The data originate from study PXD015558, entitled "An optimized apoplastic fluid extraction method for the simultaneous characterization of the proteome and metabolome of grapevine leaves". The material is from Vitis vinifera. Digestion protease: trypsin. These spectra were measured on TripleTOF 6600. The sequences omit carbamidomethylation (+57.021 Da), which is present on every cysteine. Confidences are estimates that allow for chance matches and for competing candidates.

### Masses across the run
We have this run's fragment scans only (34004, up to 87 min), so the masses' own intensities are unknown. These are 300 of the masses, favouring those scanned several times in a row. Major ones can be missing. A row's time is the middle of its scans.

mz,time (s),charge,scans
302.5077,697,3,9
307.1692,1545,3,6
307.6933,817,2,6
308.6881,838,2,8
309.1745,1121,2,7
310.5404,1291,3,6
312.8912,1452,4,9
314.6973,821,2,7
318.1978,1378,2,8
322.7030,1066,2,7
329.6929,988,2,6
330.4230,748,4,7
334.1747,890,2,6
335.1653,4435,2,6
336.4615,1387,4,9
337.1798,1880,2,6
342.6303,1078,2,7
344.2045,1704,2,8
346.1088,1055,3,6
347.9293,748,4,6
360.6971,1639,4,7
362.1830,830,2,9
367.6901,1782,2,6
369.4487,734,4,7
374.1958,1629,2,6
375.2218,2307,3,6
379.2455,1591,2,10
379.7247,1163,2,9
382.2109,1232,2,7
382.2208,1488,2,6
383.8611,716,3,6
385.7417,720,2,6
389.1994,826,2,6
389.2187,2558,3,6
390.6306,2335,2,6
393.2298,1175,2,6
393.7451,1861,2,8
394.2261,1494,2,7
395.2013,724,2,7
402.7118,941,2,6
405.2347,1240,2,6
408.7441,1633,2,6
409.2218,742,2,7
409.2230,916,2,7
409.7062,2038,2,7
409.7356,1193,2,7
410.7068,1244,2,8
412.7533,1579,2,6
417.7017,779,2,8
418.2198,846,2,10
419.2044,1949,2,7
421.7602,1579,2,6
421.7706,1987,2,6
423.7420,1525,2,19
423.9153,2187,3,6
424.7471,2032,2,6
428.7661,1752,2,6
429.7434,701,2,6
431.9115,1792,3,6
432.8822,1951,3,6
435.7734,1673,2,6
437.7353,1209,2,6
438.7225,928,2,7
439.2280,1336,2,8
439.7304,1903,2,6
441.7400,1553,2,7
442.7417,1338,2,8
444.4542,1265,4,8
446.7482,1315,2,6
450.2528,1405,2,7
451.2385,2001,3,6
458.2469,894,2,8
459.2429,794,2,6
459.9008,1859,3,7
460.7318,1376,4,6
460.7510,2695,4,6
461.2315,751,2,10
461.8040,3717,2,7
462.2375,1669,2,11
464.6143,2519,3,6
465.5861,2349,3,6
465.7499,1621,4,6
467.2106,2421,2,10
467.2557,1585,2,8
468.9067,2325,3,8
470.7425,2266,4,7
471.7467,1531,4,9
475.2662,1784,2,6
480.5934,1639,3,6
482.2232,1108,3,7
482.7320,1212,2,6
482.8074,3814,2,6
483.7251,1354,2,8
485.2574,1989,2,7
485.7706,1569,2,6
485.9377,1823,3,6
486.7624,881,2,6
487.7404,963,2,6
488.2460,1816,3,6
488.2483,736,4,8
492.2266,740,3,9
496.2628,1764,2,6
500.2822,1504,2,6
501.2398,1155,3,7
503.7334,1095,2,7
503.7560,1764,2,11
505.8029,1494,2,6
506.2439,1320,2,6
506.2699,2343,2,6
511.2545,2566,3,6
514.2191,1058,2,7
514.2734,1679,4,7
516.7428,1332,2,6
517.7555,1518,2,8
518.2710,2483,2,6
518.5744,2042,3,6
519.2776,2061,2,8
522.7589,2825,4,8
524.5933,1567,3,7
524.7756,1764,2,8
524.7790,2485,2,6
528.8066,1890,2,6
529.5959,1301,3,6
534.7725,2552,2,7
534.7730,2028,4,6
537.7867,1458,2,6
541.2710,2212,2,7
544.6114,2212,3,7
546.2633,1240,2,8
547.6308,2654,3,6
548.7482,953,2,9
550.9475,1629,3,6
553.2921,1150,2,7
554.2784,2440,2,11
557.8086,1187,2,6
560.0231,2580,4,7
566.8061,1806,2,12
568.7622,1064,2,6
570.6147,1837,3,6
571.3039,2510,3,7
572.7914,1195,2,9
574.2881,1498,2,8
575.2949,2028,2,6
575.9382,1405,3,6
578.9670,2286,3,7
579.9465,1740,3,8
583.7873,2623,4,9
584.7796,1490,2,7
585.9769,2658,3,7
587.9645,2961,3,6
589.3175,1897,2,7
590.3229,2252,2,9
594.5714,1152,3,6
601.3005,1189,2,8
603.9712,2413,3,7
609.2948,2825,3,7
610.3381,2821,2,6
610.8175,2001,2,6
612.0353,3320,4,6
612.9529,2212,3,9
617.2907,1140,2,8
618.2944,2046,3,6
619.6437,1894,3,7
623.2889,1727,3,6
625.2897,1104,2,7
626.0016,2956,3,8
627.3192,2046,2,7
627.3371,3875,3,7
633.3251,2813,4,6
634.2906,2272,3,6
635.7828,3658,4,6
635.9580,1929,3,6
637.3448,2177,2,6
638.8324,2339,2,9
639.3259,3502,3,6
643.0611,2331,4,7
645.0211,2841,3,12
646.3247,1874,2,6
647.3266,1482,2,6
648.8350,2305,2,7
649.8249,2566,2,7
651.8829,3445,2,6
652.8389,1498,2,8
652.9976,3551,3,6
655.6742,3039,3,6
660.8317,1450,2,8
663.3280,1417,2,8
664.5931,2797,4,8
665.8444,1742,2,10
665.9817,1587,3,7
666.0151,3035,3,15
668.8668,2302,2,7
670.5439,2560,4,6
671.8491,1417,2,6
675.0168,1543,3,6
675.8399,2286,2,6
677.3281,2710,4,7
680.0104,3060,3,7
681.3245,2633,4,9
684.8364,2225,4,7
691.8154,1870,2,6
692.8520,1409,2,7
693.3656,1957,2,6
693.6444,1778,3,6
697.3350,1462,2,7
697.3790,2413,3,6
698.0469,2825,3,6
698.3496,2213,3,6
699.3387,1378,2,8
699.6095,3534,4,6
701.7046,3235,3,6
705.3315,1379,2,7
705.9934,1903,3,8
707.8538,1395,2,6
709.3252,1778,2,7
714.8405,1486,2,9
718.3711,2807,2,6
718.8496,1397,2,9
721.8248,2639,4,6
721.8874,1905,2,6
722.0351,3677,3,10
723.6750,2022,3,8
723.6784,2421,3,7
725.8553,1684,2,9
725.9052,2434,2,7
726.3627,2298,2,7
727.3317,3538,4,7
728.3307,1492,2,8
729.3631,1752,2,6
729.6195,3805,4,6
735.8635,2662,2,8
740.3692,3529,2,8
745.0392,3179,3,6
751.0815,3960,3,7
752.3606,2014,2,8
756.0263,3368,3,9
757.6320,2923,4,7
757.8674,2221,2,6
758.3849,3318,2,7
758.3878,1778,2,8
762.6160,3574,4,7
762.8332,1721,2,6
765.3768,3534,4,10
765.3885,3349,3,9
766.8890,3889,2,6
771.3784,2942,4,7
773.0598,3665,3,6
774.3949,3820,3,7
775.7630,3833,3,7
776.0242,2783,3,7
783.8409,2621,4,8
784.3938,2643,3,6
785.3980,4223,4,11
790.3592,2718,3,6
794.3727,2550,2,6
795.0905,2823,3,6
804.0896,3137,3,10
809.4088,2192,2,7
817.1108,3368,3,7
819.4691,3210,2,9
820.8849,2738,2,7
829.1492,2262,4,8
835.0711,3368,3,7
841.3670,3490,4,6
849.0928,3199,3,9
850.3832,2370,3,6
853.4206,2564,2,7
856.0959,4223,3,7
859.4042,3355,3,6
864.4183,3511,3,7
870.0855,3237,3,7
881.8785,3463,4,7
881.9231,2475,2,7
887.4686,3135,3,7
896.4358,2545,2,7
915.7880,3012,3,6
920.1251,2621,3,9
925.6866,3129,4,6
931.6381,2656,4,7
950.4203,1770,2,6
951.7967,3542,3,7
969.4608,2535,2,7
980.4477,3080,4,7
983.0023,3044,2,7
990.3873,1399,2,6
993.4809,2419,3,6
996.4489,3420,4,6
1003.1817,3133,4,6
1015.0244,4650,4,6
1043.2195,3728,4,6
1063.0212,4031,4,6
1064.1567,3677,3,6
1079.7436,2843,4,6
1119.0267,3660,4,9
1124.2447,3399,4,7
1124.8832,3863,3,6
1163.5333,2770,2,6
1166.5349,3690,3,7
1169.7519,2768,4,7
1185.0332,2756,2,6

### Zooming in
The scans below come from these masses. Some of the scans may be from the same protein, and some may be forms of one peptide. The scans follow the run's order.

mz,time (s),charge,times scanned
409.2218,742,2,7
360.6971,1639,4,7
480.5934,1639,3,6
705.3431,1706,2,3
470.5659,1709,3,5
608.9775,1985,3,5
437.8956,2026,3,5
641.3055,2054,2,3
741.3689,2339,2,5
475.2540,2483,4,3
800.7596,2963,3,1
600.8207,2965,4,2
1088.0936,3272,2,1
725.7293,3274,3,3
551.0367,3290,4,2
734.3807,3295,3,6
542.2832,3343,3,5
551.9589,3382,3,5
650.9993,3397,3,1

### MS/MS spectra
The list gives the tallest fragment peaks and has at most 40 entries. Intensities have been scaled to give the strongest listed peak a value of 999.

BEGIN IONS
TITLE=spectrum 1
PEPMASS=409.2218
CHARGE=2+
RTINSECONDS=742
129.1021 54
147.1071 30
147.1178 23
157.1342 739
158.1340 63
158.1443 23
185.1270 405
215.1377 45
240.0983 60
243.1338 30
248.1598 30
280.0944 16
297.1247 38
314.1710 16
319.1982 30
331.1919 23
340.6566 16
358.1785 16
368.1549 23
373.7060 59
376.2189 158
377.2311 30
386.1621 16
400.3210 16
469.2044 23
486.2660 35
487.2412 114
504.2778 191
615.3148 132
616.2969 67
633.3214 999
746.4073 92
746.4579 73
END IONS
Interpreted peaks: y2 +TK 248.1598; y3 +A 319.1982; y4 +G 376.2189; y5 +Q 504.2778; y6 +E 633.3214; y7 +L 746.4073; y7^2 373.7060; b2 +AL 185.1270; b3 +E 314.1710; y1-H2O 129.1021; y5-H2O 486.2660; y6-H2O 615.3148; y6-NH3 616.2969; a2 157.1342; LE-CO internal 215.1377; LE internal 243.1338; QGAT internal 358.1785; EQGA internal 386.1621
Peptide call: ALEQGATK 90%
Source protein: FAD-binding PCMH-type domain-containing protein (VITISV_003756, A5BZS5)

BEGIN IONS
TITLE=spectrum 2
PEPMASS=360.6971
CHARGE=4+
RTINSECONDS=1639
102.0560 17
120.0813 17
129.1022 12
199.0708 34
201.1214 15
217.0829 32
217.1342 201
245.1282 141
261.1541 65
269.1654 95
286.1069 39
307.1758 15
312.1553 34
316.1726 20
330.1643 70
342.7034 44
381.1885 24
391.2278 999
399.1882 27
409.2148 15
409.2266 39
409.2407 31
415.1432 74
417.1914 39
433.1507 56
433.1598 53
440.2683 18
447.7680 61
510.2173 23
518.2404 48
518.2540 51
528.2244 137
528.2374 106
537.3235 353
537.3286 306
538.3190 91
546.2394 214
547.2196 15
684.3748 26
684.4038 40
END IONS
Interpreted peaks: y3 +HRK 440.2683; y4 +P 537.3235; y4^2 269.1654; y5 +F 684.4038; y5^2 342.7034; y6^2 +P 391.2278; y6^3 261.1541; y7^2 +I 447.7680; b2 +IS 201.1214; b3 +E 330.1643; b4 +S 417.1914; b5 +E 546.2394; y1-H2O 129.1022; b3-H2O 312.1553; b4-H2O 399.1882; b5-H2O 528.2244; a5 518.2404; SE-H2O internal 199.0708; SE internal 217.0829; PF-CO internal 217.1342; PF internal 245.1282; SESE internal 433.1507; imm E 102.0560; imm F 120.0813; y4+i 538.3190
Peptide call: ISESEIPFPHRK 95% or ISESELPFPHRK 5%
These differ only by I and L, which have the same mass.
Source protein: FAD-binding PCMH-type domain-containing protein (VITISV_003756, A5BZS5)

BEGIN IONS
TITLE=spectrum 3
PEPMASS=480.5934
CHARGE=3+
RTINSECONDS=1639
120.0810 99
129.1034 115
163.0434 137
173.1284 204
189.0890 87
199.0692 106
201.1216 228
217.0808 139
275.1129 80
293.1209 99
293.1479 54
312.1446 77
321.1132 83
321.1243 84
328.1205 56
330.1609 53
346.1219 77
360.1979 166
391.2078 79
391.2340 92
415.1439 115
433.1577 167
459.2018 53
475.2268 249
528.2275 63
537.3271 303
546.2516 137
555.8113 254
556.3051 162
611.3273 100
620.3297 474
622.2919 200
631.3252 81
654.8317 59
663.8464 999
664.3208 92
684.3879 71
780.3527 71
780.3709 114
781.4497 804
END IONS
The same neutral mass as scan 2, at another charge and at about the same time. Recurring here: that scan's b2, b3, b5, y4, y5 and y6^2.
Interpreted peaks: y4 537.3271; y5 +F 684.3879; y6 +P 781.4497; y6^2 391.2340; y9^2 +SEI 555.8113; y10^2 +E 620.3297; y11^2 +S 663.8464; b2 +IS 201.1216; b3 +E 330.1609; b5 +SE 546.2516; y1-H2O 129.1034; y10-H2O^2 611.3273; y11-H2O^2 654.8317; b3-H2O 312.1446; b5-H2O 528.2275; a2 173.1284; SE-CO internal 189.0890; SE-H2O internal 199.0692; SE internal 217.0808; ESE-H2O internal 328.1205; ESE internal 346.1219; SESE internal 433.1577; imm F 120.0810; y9^2+i 556.3051
Peptide call: ISESEIPFPHRK 95% or ISESELPFPHRK 5%
These differ only by I and L, which have the same mass.
Source protein: FAD-binding PCMH-type domain-containing protein (VITISV_003756, A5BZS5)

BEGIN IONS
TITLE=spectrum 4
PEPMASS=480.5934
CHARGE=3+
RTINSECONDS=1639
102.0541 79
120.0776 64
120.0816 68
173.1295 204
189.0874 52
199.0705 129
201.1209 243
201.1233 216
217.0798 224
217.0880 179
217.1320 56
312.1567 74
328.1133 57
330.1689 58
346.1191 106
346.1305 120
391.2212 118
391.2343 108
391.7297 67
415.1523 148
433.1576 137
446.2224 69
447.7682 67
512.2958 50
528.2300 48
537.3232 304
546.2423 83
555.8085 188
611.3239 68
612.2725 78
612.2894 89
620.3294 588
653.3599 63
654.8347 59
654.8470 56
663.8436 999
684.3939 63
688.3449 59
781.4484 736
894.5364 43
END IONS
Same precursor as scan 3 and at about the same time. Shared peaks include scan 3's b3, b5, y4, y5, y6, y9^2, y10^2 and y11^2.
Interpreted peaks: y4 537.3232; y5 +F 684.3939; y6 +P 781.4484; y6^2 391.2212; y7 +I 894.5364; y7^2 447.7682; y8^2 +E 512.2958; y9^2 +S 555.8085; y10^2 +E 620.3294; y11^2 +S 663.8436; b2 +IS 201.1233; b3 +E 330.1689; b5 +SE 546.2423; y10-H2O^2 611.3239; y11-H2O^2 654.8347; b3-H2O 312.1567; b5-H2O 528.2300; a2 173.1295; SE-CO internal 189.0874; SE-H2O internal 199.0705; SE internal 217.0798; ESE-H2O internal 328.1133; ESE internal 346.1305; SESE internal 433.1576; imm E 102.0541; imm F 120.0816; y6^2+i 391.7297
Peptide call: ISESEIPFPHRK 95% or ISESELPFPHRK 5%
These differ only by I and L, which have the same mass.
Source protein: FAD-binding PCMH-type domain-containing protein (VITISV_003756, A5BZS5)

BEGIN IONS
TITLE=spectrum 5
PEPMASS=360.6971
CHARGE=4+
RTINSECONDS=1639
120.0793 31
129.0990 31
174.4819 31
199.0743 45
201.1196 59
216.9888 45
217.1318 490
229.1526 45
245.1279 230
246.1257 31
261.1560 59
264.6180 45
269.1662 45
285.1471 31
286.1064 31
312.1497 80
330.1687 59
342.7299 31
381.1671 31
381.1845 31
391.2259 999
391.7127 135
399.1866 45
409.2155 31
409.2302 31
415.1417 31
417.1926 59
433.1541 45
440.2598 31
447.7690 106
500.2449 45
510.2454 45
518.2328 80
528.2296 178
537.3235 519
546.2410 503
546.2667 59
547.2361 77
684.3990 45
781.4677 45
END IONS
The same precursor as scan 2 and at about the same time. The peaks in common include scan 2's b5, y3, y4, y4^2, y5, y6^2, y6^3 and y7^2.
Interpreted peaks: y3 +HRK 440.2598; y4 +P 537.3235; y4^2 269.1662; y5 +F 684.3990; y6 +P 781.4677; y6^2 391.2259; y6^3 261.1560; y7^2 +I 447.7690; b2 +IS 201.1196; b3 +E 330.1687; b4 +S 417.1926; b5 +E 546.2410; y1-H2O 129.0990; b3-H2O 312.1497; b4-H2O 399.1866; b5-H2O 528.2296; PF-CO internal 217.1318; PF internal 245.1279; SESE internal 433.1541; imm F 120.0793; b5+i 547.2361
Peptide call: ISESEIPFPHRK 95% or ISESELPFPHRK 5%
These differ only by I and L, which have the same mass.
Source protein: FAD-binding PCMH-type domain-containing protein (VITISV_003756, A5BZS5)

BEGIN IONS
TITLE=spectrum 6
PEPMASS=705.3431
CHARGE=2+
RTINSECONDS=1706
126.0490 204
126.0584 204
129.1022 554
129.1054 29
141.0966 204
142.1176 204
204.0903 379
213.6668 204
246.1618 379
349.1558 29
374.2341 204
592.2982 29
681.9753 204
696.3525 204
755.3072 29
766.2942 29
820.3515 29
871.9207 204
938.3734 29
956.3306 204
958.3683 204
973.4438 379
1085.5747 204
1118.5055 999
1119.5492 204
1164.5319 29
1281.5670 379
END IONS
Interpreted peaks: y2 +AR 246.1618; y7 820.3515; y11 1118.5055; y12 +Y 1281.5670; b11 1164.5319; parent-H2O^2 696.3525
Peptide call: KYGLGADNVMDAR 90%
Source protein: FAD-binding PCMH-type domain-containing protein (VITISV_003756, A5BZS5)

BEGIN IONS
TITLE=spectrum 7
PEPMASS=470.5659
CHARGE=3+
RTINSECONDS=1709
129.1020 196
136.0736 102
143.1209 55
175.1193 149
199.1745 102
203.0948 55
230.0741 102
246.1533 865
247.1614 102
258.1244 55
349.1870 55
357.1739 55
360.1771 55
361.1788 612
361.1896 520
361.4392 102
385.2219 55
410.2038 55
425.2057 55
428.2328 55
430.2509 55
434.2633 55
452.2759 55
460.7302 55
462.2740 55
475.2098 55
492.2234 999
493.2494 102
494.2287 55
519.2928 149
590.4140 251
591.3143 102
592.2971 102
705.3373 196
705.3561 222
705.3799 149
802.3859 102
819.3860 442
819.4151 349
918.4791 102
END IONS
Interpreted peaks: y1 +R 175.1193; y2 +A 246.1533; y3 +D 361.1788; y4 +M 492.2234; y6 +NV 705.3373; b3 +KYG 349.1870; b4 +L 462.2740; b5 +G 519.2928; b7 +AD 705.3561; b8 +N 819.3860; b8^2 410.2038; b9 +V 918.4791; b8-NH3 802.3859; DN internal 230.0741; LGAD internal 357.1739; imm Y 136.0736; y2+i 247.1614
Peptide call: KYGLGADNVMDAR 99%
Source protein: FAD-binding PCMH-type domain-containing protein (VITISV_003756, A5BZS5)

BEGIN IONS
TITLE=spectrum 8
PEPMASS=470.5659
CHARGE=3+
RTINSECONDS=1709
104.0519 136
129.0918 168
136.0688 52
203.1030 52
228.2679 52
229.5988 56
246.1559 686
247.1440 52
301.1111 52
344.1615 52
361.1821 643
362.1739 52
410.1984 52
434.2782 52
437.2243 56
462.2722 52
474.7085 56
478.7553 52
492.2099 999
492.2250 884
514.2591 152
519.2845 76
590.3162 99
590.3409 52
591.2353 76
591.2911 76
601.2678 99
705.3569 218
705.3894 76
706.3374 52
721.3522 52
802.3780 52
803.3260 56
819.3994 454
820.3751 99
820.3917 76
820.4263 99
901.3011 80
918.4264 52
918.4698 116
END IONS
The same precursor as scan 7 and at about the same time. Recurring here: that scan's b5, b7, b8, b8^2, b9, y2, y3 and y4.
Interpreted peaks: y2 +AR 246.1559; y3 +D 361.1821; y4 +M 492.2250; y5 +V 591.2911; y7 +DN 820.3751; y9^2 +GA 474.7085; b4 462.2722; b5 +G 519.2845; b7 +AD 705.3569; b8 +N 819.3994; b8^2 410.1984; b9 +V 918.4698; y3-NH3 344.1615; y7-NH3 803.3260; b8-NH3 802.3780; a4 434.2782; ADN internal 301.1111; imm M 104.0519; b8+i 820.3917
Peptide call: KYGLGADNVMDAR 99%
Source protein: FAD-binding PCMH-type domain-containing protein (VITISV_003756, A5BZS5)

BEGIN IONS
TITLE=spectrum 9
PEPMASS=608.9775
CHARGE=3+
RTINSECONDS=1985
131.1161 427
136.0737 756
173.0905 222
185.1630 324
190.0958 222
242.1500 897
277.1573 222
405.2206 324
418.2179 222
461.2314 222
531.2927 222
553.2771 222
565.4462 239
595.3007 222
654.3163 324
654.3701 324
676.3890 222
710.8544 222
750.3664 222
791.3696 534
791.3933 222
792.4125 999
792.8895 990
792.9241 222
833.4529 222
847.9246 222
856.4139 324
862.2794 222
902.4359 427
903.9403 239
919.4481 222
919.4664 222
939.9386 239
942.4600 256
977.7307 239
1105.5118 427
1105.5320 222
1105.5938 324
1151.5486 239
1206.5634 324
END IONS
Interpreted peaks: y6 676.3890; y7 +D 791.3933; y8 +Q 919.4481; y9 +W 1105.5320; y9^2 553.2771; y11^2 +TT 654.3163; y12^2 +L 710.8544; y13^2 +Y 792.4125; y14^2 +Q 856.4139; b2 +IQ 242.1500; b3 +Y 405.2206; b10 1206.5634; y3-NH3^2 173.0905; y8-NH3 902.4359; y10-NH3^2 595.3007; y14-NH3^2 847.9246; YL internal 277.1573; imm Y 136.0737; y13^2+i 792.9241
Peptide call: IQYLTTWQDGEKNTK 99%
Source protein: FAD-binding PCMH-type domain-containing protein (VITISV_003756, A5BZS5)

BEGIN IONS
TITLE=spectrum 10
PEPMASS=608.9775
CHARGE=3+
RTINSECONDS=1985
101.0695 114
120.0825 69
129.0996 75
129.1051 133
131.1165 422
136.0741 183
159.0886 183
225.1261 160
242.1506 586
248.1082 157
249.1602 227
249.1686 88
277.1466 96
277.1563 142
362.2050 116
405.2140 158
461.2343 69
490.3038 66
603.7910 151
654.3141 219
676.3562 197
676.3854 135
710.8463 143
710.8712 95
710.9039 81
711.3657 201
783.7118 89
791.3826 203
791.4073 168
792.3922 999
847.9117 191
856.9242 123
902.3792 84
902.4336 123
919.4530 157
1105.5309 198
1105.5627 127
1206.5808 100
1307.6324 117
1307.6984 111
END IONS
Same precursor as scan 9 and at about the same time. Shared peaks include that scan's b2, b3, b10, y7, y8, y9, y11^2 and y12^2.
Interpreted peaks: y3 +NTK 362.2050; y4 +K 490.3038; y6 +GE 676.3562; y7 +D 791.3826; y8 +Q 919.4530; y9 +W 1105.5309; y10^2 +T 603.7910; y11 +T 1307.6324; y11^2 654.3141; y12^2 +L 710.8463; y13^2 +Y 792.3922; b2 +IQ 242.1506; b3 +Y 405.2140; b10 1206.5808; y1-H2O 129.1051; y8-NH3 902.4336; y14-NH3^2 847.9117; b2-NH3 225.1261; YL-CO internal 249.1602; YL internal 277.1563; imm Q 101.0695; imm Y 136.0741
Peptide call: IQYLTTWQDGEKNTK 99%
Source protein: FAD-binding PCMH-type domain-containing protein (VITISV_003756, A5BZS5)

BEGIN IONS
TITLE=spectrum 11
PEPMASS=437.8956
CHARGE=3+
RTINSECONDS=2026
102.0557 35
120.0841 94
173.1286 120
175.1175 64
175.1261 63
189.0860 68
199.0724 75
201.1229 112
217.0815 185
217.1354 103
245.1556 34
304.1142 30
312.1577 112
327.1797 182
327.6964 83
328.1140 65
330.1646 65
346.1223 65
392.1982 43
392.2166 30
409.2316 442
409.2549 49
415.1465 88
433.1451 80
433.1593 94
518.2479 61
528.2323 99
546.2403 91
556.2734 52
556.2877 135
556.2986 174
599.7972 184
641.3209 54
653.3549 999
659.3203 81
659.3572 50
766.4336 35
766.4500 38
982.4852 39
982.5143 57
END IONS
Relative to scan 3, this peptide measures about 128.09 Da lighter. Recurring here: that scan's b2, b3 and b5. Moved by the same mass, divided by the ion's charge: scan 3's y4 to 409.2316 (y3 here), y5 to 556.2986 (y4 here), y6 to 653.3549 (y5 here), y6^2 to 327.1797 (y5^2 here), y10^2 to 556.2734 (y9^2 here).
Interpreted peaks: y1 +R 175.1175; y3 +PH 409.2316; y4 +F 556.2986; y5 +P 653.3549; y5^2 327.1797; y6 +I 766.4336; y8 +SE 982.5143; y9^2 +E 556.2734; y10^2 +S 599.7972; b2 +IS 201.1229; b3 +E 330.1646; b5 +SE 546.2403; b6 +I 659.3203; y3-NH3 392.1982; b3-H2O 312.1577; b5-H2O 528.2323; b6-H2O 641.3209; b9-H2O 982.4852; a2 173.1286; a5 518.2479; SE-CO internal 189.0860; SE-H2O internal 199.0724; SE internal 217.0815; SES internal 304.1142; ESE-H2O internal 328.1140; ESE internal 346.1223; SESE internal 433.1593; imm E 102.0557
Peptide call: ISESEIPFPHR 95% or ISESELPFPHR 5%
These differ only by I and L, which have the same mass.
Source protein: FAD-binding PCMH-type domain-containing protein (VITISV_003756, A5BZS5)

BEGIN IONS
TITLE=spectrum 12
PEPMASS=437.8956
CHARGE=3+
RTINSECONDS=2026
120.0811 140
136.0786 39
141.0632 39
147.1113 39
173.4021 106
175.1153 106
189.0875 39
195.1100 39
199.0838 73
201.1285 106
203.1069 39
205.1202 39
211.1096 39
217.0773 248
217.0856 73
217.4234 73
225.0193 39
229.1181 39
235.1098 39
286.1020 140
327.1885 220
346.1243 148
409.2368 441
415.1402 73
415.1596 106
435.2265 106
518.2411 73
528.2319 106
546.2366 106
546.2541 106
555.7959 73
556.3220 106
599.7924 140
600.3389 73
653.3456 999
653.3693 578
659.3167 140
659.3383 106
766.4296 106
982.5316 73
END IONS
Same precursor as scan 11 and at about the same time. The peaks in common include scan 11's b6, y1, y3, y5, y5^2, y6, y8 and y10^2.
Interpreted peaks: y1 +R 175.1153; y3 +PH 409.2368; y3^2 205.1202; y5 +PF 653.3456; y5^2 327.1885; y6 +I 766.4296; y8 +SE 982.5316; y10^2 +SE 599.7924; b2 +IS 201.1285; b5 +ESE 546.2366; b6 +I 659.3167; b5-H2O 528.2319; a5 518.2411; SE-CO internal 189.0875; SE internal 217.0773; ESE internal 346.1243; imm F 120.0811
Peptide call: ISESEIPFPHR 95% or ISESELPFPHR 5%
These differ only by I and L, which have the same mass.
Source protein: FAD-binding PCMH-type domain-containing protein (VITISV_003756, A5BZS5)

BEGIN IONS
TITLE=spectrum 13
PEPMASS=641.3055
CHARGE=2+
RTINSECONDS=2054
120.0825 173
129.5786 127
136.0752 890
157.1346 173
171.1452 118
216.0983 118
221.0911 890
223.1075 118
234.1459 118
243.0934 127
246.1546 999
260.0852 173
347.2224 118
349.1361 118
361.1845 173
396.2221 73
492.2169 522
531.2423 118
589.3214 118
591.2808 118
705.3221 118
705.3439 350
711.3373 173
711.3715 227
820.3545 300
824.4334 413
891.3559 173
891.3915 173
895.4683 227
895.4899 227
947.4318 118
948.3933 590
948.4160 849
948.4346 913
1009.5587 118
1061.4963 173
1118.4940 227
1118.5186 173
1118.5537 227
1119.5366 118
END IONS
Against scan 6, the neutral mass is about 128.08 Da lighter. Recurring here: that scan's y2, y7 and y11.
Interpreted peaks: y2 +AR 246.1546; y3 +D 361.1845; y4 +M 492.2169; y5 +V 591.2808; y6 +N 705.3221; y7 +D 820.3545; y8 +A 891.3915; y9 +G 948.4160; y10 +L 1061.4963; y11 +G 1118.5186; b2 +YG 221.0911; imm Y 136.0752; y11+i 1119.5366
Peptide call: YGLGADNVMDAR 90%
Source protein: FAD-binding PCMH-type domain-containing protein (VITISV_003756, A5BZS5)

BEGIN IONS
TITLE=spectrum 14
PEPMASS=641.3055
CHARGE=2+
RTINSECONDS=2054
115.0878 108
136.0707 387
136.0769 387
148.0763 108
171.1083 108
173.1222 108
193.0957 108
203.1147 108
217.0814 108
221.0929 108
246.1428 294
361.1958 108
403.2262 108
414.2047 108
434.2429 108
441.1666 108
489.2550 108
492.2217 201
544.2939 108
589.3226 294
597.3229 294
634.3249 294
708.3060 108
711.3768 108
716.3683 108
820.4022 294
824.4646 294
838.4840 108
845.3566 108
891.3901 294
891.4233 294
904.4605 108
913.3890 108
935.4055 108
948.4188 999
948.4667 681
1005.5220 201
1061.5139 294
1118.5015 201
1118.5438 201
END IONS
The same precursor as scan 13 and at about the same time. The peaks in common include that scan's b2, y4, y8, y9, y10 and y11.
Interpreted peaks: y3 +DAR 361.1958; y4 +M 492.2217; y8 891.3901; y9 +G 948.4188; y10 +L 1061.5139; y11 +G 1118.5438; b2 +YG 221.0929; a2 193.0957; imm Y 136.0769
Peptide call: YGLGADNVMDAR 90%
Source protein: FAD-binding PCMH-type domain-containing protein (VITISV_003756, A5BZS5)

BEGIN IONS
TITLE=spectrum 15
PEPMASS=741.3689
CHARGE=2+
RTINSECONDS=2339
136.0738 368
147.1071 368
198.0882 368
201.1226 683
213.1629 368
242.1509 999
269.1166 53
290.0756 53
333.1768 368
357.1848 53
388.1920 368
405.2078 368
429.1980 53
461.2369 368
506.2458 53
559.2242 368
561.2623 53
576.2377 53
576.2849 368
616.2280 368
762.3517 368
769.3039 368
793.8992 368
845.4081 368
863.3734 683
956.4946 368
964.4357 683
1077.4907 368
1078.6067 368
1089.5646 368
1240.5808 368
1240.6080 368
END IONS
Against scan 10, the neutral mass is about 343.19 Da lighter. Shared peaks include that scan's b2 and b3. Shifted by that mass: scan 10's y6 to 333.1768 (y3 here), y9 to 762.3517 (y6 here), y11 to 964.4357 (y8 here).
Interpreted peaks: y1 +K 147.1071; y3 +GE 333.1768; y5 +QD 576.2849; y6 +W 762.3517; y7 +T 863.3734; y8 +T 964.4357; y9 +L 1077.4907; y10 +Y 1240.5808; b2 +IQ 242.1509; b3 +Y 405.2078; y5-NH3 559.2242; y7-H2O 845.4081; b3-NH3 388.1920; imm Y 136.0738
Peptide call: IQYLTTWQDGEK 99%
Source protein: FAD-binding PCMH-type domain-containing protein (VITISV_003756, A5BZS5)

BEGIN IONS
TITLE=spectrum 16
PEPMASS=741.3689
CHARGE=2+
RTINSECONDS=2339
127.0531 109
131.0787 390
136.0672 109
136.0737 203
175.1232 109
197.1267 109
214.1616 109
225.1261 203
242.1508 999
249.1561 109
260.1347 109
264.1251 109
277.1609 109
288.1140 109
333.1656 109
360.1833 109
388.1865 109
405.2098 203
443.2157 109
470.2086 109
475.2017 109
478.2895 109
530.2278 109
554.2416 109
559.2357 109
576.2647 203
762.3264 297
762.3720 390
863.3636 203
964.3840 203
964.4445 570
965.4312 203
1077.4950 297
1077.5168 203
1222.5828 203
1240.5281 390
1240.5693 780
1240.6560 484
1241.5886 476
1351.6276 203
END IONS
The same precursor as scan 15 and at about the same time. Recurring here: scan 15's b2, b3, y7, y8 and y10.
Interpreted peaks: y3 +GEK 333.1656; y5 +QD 576.2647; y6 +W 762.3264; y7 +T 863.3636; y8 +T 964.4445; y9 +L 1077.5168; y10 +Y 1240.5693; b2 +IQ 242.1508; b3 +Y 405.2098; y5-NH3 559.2357; y10-H2O 1222.5828; y11-NH3 1351.6276; b2-NH3 225.1261; b3-NH3 388.1865; a2 214.1616; imm Y 136.0737; y10+i 1241.5886
Peptide call: IQYLTTWQDGEK 99%
Source protein: FAD-binding PCMH-type domain-containing protein (VITISV_003756, A5BZS5)

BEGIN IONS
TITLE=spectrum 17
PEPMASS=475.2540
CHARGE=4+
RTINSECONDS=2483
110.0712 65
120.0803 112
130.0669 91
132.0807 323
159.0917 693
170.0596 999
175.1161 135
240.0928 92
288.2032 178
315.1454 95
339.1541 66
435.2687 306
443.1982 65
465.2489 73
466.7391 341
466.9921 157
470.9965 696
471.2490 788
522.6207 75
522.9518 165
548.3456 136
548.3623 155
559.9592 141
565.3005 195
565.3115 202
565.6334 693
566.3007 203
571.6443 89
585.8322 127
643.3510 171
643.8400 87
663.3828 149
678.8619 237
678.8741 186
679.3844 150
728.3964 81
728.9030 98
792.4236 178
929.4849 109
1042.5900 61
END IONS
Interpreted peaks: y1 +R 175.1161; y2 +I 288.2032; y3 +F 435.2687; y4 +L 548.3623; y5 +D 663.3828; y6 +E 792.4236; y7 +H 929.4849; y7^2 465.2489; y8 +L 1042.5900; y9^2 +K 585.8322; y10^2 +D 643.3510; y11^2 +A 678.8619; y12^2 +V 728.3964; b2 +WQ 315.1454; b3 +Q 443.1982; parent-NH3^4 470.9965; imm H 110.0712; imm F 120.0803; imm W 159.0917; parent-NH3^4+i 471.2490; y12^2+i 728.9030
Peptide call: WQQVADKLHEDLFIR 99%
Source protein: FAD-binding PCMH-type domain-containing protein (VITISV_003756, A5BZS5)

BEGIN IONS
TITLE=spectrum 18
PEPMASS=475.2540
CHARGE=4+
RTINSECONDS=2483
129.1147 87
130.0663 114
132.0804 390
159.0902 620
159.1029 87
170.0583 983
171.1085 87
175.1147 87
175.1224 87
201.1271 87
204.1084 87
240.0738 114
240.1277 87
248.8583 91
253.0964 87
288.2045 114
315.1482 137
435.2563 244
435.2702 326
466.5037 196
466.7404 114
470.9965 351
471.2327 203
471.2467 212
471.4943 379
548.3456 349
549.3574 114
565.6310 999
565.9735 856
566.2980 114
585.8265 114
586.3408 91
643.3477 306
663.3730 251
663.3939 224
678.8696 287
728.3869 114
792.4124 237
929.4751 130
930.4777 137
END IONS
Same precursor as scan 17 and at about the same time. Shared peaks include that scan's y3, y5, y6, y7, y9^2, y10^2, y11^2 and y12^2.
Interpreted peaks: y1 +R 175.1224; y2 +I 288.2045; y3 +F 435.2702; y4 +L 548.3456; y5 +D 663.3730; y6 +E 792.4124; y7 +H 929.4751; y9^2 +KL 585.8265; y10^2 +D 643.3477; y11^2 +A 678.8696; y12^2 +V 728.3869; b2 +WQ 315.1482; parent-NH3^4 470.9965; imm R 129.1147; imm W 159.0902; parent-NH3^4+i 471.2467; parent-NH3^4+2i 471.4943; y4+i 549.3574; y7+i 930.4777
Peptide call: WQQVADKLHEDLFIR 99%
Source protein: FAD-binding PCMH-type domain-containing protein (VITISV_003756, A5BZS5)

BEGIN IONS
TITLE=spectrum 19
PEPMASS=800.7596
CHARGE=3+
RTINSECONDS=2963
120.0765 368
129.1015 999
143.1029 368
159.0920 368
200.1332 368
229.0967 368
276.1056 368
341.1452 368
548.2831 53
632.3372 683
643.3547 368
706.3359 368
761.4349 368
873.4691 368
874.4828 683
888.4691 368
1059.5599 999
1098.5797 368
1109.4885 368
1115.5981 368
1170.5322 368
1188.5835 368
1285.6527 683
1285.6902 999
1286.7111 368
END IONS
Interpreted peaks: y5 632.3372; y7 +LE 874.4828; y9 +NA 1059.5599; y10 +E 1188.5835; y11 +P 1285.6527; y11^2 643.3547; b2 +AK 200.1332; b10 1115.5981; b8-NH3 888.4691; b10-NH3 1098.5797; PEN internal 341.1452; imm W 159.0920
Peptide call: AKSDFVKEPIPENALEGLWTR 90%
Source protein: FAD-binding PCMH-type domain-containing protein (VITISV_003756, A5BZS5)

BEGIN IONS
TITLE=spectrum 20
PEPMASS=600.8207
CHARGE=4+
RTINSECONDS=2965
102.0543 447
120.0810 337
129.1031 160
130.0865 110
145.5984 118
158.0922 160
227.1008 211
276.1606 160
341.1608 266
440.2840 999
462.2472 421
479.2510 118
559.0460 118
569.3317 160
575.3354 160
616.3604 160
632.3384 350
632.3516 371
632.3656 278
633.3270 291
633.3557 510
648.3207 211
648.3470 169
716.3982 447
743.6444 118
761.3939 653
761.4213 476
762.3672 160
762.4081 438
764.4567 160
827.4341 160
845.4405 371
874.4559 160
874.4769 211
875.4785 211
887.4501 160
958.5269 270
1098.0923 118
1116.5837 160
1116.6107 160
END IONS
Interpreted peaks: y3 +WTR 462.2472; y4 +L 575.3354; y5 +G 632.3516; y6 +E 761.3939; y7 +L 874.4769; y1-NH3 158.0922; b8-H2O 887.4501; imm E 102.0543; imm F 120.0810; y6+i 762.4081; y7+i 875.4785
Peptide call: AKSDFVKEPIPENALEGLWTR 90%
Source protein: FAD-binding PCMH-type domain-containing protein (VITISV_003756, A5BZS5)
Likely co-fragmented peptide: LVFHFADGAEFEPPVK [z=3] - y4 440.2840; y5 569.3317; y6 716.3982; y7 845.4405

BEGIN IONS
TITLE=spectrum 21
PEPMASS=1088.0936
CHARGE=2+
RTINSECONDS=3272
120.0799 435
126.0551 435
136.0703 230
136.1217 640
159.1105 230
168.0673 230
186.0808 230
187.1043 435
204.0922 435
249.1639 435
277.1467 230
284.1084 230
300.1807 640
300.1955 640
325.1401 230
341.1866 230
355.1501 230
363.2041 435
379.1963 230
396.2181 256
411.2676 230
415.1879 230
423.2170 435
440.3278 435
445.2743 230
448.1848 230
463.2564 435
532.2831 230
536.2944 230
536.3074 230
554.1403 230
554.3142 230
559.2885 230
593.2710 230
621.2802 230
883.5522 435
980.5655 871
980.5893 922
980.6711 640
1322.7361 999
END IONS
Interpreted peaks: y4 445.2743; y8 883.5522; y9 +P 980.5893; y13 1322.7361; b2 +SV 187.1043; b3 +L 300.1955; b4 +Y 463.2564; a2 159.1105; PPEVL internal 536.3074
Peptide call: SVLYIGGYPSGTPPEVLLQGK 90%
Source protein: FAD-binding PCMH-type domain-containing protein (VITISV_003756, A5BZS5)

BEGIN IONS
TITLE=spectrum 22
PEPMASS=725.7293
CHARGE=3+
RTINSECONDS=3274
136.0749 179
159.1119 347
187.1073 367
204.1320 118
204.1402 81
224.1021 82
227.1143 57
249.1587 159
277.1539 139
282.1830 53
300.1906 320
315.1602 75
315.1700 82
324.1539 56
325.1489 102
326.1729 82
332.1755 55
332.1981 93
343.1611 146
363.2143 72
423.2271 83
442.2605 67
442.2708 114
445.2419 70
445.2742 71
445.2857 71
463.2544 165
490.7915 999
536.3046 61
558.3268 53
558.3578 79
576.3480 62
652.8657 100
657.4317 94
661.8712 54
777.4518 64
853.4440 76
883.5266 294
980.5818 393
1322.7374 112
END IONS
The same neutral mass as scan 21, in a different charge state and at about the same time. The peaks in common include that scan's b2, b3, b4, y4, y9 and y13.
Interpreted peaks: y2 +GK 204.1320; y3 +Q 332.1981; y4 +L 445.2742; y5 +L 558.3578; y6 +V 657.4317; y8 +PE 883.5266; y8^2 442.2708; y9 +P 980.5818; y9^2 490.7915; y13 1322.7374; y13^2 661.8712; b2 +SV 187.1073; b3 +L 300.1906; b4 +Y 463.2544; b5 +I 576.3480; b8 +GGY 853.4440; y3-NH3 315.1700; y13-H2O^2 652.8657; b3-H2O 282.1830; b4-H2O 445.2419; b5-H2O 558.3268; a2 159.1119; LY-CO internal 249.1587; LY internal 277.1539; PPE internal 324.1539; PEV internal 326.1729; PSGT internal 343.1611; PPEV internal 423.2271; PPEVL internal 536.3046; imm Y 136.0749
Peptide call: SVLYIGGYPSGTPPEVLLQGK 99%
Source protein: FAD-binding PCMH-type domain-containing protein (VITISV_003756, A5BZS5)

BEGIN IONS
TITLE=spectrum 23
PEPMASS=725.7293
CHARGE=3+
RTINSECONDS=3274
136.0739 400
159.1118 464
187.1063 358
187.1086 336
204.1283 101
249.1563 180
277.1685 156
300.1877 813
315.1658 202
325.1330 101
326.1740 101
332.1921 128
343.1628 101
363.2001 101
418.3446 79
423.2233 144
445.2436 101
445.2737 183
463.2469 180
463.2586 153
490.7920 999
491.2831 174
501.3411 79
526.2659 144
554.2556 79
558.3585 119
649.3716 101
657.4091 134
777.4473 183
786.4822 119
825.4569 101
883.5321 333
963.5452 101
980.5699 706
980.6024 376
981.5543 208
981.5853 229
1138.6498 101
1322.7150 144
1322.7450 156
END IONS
Same precursor as scan 22 and at about the same time. Shared peaks include that scan's y2, y3, y4, y5, y8, y9, y9^2 and y13.
Interpreted peaks: y2 +GK 204.1283; y3 +Q 332.1921; y4 +L 445.2737; y5 +L 558.3585; y6 +V 657.4091; y7 +E 786.4822; y8 +P 883.5321; y9 +P 980.5699; y9^2 490.7920; y11 +GT 1138.6498; y13 +PS 1322.7450; b2 +SV 187.1086; b3 +L 300.1877; b4 +Y 463.2586; y3-NH3 315.1658; y9-NH3 963.5452; b4-H2O 445.2436; a2 159.1118; PEV internal 326.1740; PSGT internal 343.1628; PPEV internal 423.2233; imm Y 136.0739; y9+i 981.5853
Peptide call: SVLYIGGYPSGTPPEVLLQGK 99%
Source protein: FAD-binding PCMH-type domain-containing protein (VITISV_003756, A5BZS5)

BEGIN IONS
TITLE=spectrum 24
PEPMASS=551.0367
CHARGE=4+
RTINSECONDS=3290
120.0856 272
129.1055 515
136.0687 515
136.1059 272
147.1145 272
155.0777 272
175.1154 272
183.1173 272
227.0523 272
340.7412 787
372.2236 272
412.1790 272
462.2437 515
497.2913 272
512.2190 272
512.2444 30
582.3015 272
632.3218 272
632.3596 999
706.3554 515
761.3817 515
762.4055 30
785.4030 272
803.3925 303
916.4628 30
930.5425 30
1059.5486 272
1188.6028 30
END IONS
Compared with scan 20, this peptide measures about 199.14 Da lighter. Recurring here: scan 20's y3, y5 and y6.
Interpreted peaks: y1 +R 175.1154; y3 +WT 462.2437; y5 +GL 632.3596; y6 +E 761.3817; y9 +NAL 1059.5486; y10 +E 1188.6028; b6 706.3554; b7 +P 803.3925; b8 +I 916.4628; b14^2 785.4030; PENA internal 412.1790
Peptide call: SDFVKEPIPENALEGLWTR 99%
Source protein: FAD-binding PCMH-type domain-containing protein (VITISV_003756, A5BZS5)

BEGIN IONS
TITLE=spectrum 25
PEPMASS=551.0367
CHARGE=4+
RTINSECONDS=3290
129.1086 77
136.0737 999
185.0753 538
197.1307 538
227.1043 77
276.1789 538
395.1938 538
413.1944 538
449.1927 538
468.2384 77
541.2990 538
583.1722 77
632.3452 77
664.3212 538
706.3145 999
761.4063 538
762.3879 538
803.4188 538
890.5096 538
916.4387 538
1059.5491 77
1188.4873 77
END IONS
Against scan 19, the neutral mass is about 199.14 Da lighter. Shared peaks include scan 19's y5 and y9. Moved by the same mass: scan 19's b10 to 916.4387 (b8 here).
Interpreted peaks: y5 632.3452; y6 +E 761.4063; y9 +NAL 1059.5491; b4 449.1927; b6 +KE 706.3145; b7 +P 803.4188; b8 +I 916.4387; b12^2 664.3212
Peptide call: SDFVKEPIPENALEGLWTR 90%
Source protein: FAD-binding PCMH-type domain-containing protein (VITISV_003756, A5BZS5)

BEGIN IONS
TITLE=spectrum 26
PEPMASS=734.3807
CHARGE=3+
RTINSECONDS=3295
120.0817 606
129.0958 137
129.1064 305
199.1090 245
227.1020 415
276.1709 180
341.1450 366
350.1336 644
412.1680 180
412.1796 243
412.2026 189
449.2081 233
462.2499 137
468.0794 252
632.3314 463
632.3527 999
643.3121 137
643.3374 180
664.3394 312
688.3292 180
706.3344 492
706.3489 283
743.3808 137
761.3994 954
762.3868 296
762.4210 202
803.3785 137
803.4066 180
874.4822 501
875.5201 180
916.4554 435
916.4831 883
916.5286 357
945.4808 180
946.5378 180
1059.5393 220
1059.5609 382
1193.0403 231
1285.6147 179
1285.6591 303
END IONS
The same neutral mass as scan 24, in a different charge state and at about the same time. Recurring here: that scan's b7, b8, y3, y5, y6 and y9.
Interpreted peaks: y2 +TR 276.1709; y3 +W 462.2499; y5 +GL 632.3527; y6 +E 761.3994; y7 +L 874.4822; y9 +NA 1059.5609; y11 +PE 1285.6591; y11^2 643.3374; b3 +SDF 350.1336; b4 +V 449.2081; b6 +KE 706.3344; b7 +P 803.4066; b8 +I 916.4831; b12^2 664.3394; y6-H2O 743.3808; b6-H2O 688.3292; EP-CO internal 199.1090; EP internal 227.1020; PEN internal 341.1450; PENA internal 412.1796; imm F 120.0817
Peptide call: SDFVKEPIPENALEGLWTR 99%
Source protein: FAD-binding PCMH-type domain-containing protein (VITISV_003756, A5BZS5)

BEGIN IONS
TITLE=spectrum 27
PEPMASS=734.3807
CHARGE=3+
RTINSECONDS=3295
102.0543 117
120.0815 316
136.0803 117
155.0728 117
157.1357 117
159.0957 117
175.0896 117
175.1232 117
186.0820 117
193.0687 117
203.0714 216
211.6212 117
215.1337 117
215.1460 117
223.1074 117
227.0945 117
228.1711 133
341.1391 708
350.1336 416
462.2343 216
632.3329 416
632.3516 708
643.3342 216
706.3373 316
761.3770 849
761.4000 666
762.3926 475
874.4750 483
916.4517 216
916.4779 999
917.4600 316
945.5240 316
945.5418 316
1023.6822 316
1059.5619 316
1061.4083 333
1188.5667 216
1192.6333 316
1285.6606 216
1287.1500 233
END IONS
Same precursor as scan 26 and at about the same time. The peaks in common include that scan's b6, b8, y5, y6, y7, y9, y11 and y11^2.
Interpreted peaks: y1 +R 175.1232; y3 +WT 462.2343; y5 +GL 632.3516; y6 +E 761.4000; y7 +L 874.4750; y8 +A 945.5240; y9 +N 1059.5619; y10 +E 1188.5667; y11 +P 1285.6606; y11^2 643.3342; b2 +SD 203.0714; b3 +F 350.1336; b6 +VKE 706.3373; b8 +PI 916.4779; y3-NH3^2 223.1074; VK internal 228.1711; imm E 102.0543; imm F 120.0815; y6+i 762.3926
Peptide call: SDFVKEPIPENALEGLWTR 99%
Source protein: FAD-binding PCMH-type domain-containing protein (VITISV_003756, A5BZS5)

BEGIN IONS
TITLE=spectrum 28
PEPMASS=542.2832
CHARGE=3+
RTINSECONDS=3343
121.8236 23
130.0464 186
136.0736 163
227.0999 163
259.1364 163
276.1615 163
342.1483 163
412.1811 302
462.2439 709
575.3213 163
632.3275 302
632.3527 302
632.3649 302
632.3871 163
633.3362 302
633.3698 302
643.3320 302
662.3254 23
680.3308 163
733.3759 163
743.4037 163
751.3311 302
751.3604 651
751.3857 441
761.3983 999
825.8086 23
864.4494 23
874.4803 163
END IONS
Relative to scan 24, the neutral mass is about 576.29 Da lighter. Recurring here: that scan's y3, y5 and y6. Shifted by that mass: that scan's b7 to 227.0999 (b2 here).
Interpreted peaks: y2 +TR 276.1615; y3 +W 462.2439; y4 +L 575.3213; y5 +G 632.3527; y6 +E 761.3983; y7 +L 874.4803; y11^2 643.3320; b2 +EP 227.0999; b6 680.3308; b7 +A 751.3604; b8 +L 864.4494; y2-NH3 259.1364; y6-H2O 743.4037; b6-H2O 662.3254; PENA internal 412.1811
Peptide call: EPIPENALEGLWTR 99%
Source protein: FAD-binding PCMH-type domain-containing protein (VITISV_003756, A5BZS5)

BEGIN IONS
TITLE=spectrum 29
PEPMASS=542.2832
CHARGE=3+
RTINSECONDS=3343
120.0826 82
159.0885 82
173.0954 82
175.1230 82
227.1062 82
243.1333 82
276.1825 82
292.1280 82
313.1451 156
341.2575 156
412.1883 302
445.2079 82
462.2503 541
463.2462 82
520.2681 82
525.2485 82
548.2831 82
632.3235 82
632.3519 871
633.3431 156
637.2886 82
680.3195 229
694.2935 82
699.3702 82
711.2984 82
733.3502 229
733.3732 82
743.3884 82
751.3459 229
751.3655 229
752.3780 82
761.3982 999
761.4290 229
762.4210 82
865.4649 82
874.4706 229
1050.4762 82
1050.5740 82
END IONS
Same precursor as scan 28 and at about the same time. Shared peaks include scan 28's b2, b6, b7, y3, y5, y6 and y7.
Interpreted peaks: y1 +R 175.1230; y3 +WT 462.2503; y5 +GL 632.3519; y6 +E 761.3982; y7 +L 874.4706; b2 +EP 227.1062; b6 680.3195; b7 +A 751.3655; b10 +LEG 1050.4762; y3-NH3 445.2079; y6-H2O 743.3884; b5-H2O 548.2831; b7-H2O 733.3502; LE internal 243.1333; PENA internal 412.1883; y3+i 463.2462; b7+i 752.3780
Peptide call: EPIPENALEGLWTR 99%
Source protein: FAD-binding PCMH-type domain-containing protein (VITISV_003756, A5BZS5)

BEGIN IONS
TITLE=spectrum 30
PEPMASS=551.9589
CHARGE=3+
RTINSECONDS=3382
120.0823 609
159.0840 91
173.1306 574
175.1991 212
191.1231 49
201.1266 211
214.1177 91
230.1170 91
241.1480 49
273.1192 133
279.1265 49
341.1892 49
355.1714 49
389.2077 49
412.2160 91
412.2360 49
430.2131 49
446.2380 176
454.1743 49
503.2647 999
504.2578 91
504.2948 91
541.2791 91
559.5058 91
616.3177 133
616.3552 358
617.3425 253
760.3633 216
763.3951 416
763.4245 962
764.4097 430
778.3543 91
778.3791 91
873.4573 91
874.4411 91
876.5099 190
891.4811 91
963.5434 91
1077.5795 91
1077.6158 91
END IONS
Interpreted peaks: y3 +VDR 389.2077; y4 +G 446.2380; y5 +G 503.2647; y6 +L 616.3552; y7 +F 763.3951; y8 +L 876.5099; y9 +S 963.5434; y10 +N 1077.5795; b2 +TV 201.1266; b8 778.3791; b9 +L 891.4811; y2-NH3 273.1192; b4-H2O 341.1892; b5-H2O 412.2160; b8-H2O 760.3633; b9-H2O 873.4573; b9-NH3 874.4411; a2 173.1306; GGV internal 214.1177; SAA internal 230.1170; imm F 120.0823
Peptide call: TVSAAFNSLFLGGVDR 99%
Source protein: FAD-binding PCMH-type domain-containing protein (VITISV_003756, A5BZS5)

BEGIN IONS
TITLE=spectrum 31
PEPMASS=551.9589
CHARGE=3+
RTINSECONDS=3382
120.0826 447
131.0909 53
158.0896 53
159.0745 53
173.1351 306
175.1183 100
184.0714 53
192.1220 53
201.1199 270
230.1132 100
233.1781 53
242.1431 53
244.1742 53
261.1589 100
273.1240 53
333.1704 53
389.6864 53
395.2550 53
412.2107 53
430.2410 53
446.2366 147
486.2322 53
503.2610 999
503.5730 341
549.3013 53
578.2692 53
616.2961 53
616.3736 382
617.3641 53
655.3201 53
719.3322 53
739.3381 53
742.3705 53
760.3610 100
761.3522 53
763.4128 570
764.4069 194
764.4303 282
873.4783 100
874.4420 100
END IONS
The same precursor as scan 30 and at about the same time. Shared peaks include scan 30's b2, y4, y5 and y7.
Interpreted peaks: y1 +R 175.1183; y4 +GVD 446.2366; y5 +G 503.2610; y7 +FL 763.4128; b2 +TV 201.1199; b5 +SAA 430.2410; y1-NH3 158.0896; y2-NH3 273.1240; y5-NH3 486.2322; b5-H2O 412.2107; b8-H2O 760.3610; b8-NH3 761.3522; b9-H2O 873.4783; b9-NH3 874.4420; a2 173.1351; SA internal 159.0745; SAA internal 230.1132; LF internal 261.1589; imm F 120.0826; y7+i 764.4069
Peptide call: TVSAAFNSLFLGGVDR 90%
Source protein: FAD-binding PCMH-type domain-containing protein (VITISV_003756, A5BZS5)

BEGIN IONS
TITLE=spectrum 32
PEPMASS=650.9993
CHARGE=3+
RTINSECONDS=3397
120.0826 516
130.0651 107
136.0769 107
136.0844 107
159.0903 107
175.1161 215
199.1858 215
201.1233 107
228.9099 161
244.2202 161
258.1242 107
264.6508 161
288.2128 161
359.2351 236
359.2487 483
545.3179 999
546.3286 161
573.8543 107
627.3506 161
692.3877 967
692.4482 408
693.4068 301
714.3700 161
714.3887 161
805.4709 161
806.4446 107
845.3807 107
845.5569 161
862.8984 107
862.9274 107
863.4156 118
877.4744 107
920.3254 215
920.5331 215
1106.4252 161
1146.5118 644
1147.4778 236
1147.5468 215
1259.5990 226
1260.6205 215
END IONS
Interpreted peaks: y1 +R 175.1161; y2 +I 288.2128; y3 +A 359.2351; y4 +W 545.3179; y5 +F 692.3877; y6 +L 805.4709; y7 +D 920.5331; y14^2 862.8984; b5 627.3506; b6 +S 714.3700; b10 1146.5118; b11 +L 1259.5990; y4-NH3^2 264.6508; a2 199.1858; WA internal 258.1242; imm F 120.0826; imm W 159.0903; y4+i 546.3286; b11+i 1260.6205
Peptide call: ILDRESMGEDLFWAIR 99%
Source protein: FAD-binding PCMH-type domain-containing protein (VITISV_003756, A5BZS5)

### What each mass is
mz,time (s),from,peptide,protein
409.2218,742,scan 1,ALEQGATK,FAD-binding PCMH-type domain-containing protein (A5BZS5)
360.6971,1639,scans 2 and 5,ISESEIPFPHRK,FAD-binding PCMH-type domain-containing protein (A5BZS5)
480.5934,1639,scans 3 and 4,ISESEIPFPHRK,FAD-binding PCMH-type domain-containing protein (A5BZS5)
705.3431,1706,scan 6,KYGLGADNVMDAR,FAD-binding PCMH-type domain-containing protein (A5BZS5)
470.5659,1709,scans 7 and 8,KYGLGADNVMDAR,FAD-binding PCMH-type domain-containing protein (A5BZS5)
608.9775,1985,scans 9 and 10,IQYLTTWQDGEKNTK,FAD-binding PCMH-type domain-containing protein (A5BZS5)
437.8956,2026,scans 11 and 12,ISESEIPFPHR,FAD-binding PCMH-type domain-containing protein (A5BZS5)
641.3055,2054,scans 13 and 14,YGLGADNVMDAR,FAD-binding PCMH-type domain-containing protein (A5BZS5)
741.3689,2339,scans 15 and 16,IQYLTTWQDGEK,FAD-binding PCMH-type domain-containing protein (A5BZS5)
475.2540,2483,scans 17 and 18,WQQVADKLHEDLFIR,FAD-binding PCMH-type domain-containing protein (A5BZS5)
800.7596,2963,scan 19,AKSDFVKEPIPENALEGLWTR,FAD-binding PCMH-type domain-containing protein (A5BZS5)
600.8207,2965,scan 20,AKSDFVKEPIPENALEGLWTR,FAD-binding PCMH-type domain-containing protein (A5BZS5)
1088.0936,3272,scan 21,SVLYIGGYPSGTPPEVLLQGK,FAD-binding PCMH-type domain-containing protein (A5BZS5)
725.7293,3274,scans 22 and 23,SVLYIGGYPSGTPPEVLLQGK,FAD-binding PCMH-type domain-containing protein (A5BZS5)
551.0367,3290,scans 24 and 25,SDFVKEPIPENALEGLWTR,FAD-binding PCMH-type domain-containing protein (A5BZS5)
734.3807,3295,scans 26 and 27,SDFVKEPIPENALEGLWTR,FAD-binding PCMH-type domain-containing protein (A5BZS5)
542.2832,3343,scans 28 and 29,EPIPENALEGLWTR,FAD-binding PCMH-type domain-containing protein (A5BZS5)
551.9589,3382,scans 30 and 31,TVSAAFNSLFLGGVDR,FAD-binding PCMH-type domain-containing protein (A5BZS5)
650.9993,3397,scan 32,ILDRESMGEDLFWAIR,FAD-binding PCMH-type domain-containing protein (A5BZS5)

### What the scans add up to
- Scans 1, 2, 3, 4, 5, 6, 7, 8, 9, 10, 11, 12, 13, 14, 15, 16, 17, 18, 19, 20, 21, 22, 23, 24, 25, 26, 27, 28, 29, 30, 31 and 32: 14 peptides of FAD-binding PCMH-type domain-containing protein (VITISV_003756, A5BZS5). These scans cover residues 194-206, 214-229, 261-268, 273-287, 301-316, 343-363, 372-392, 413-424 and 430-444 of its 539 residues.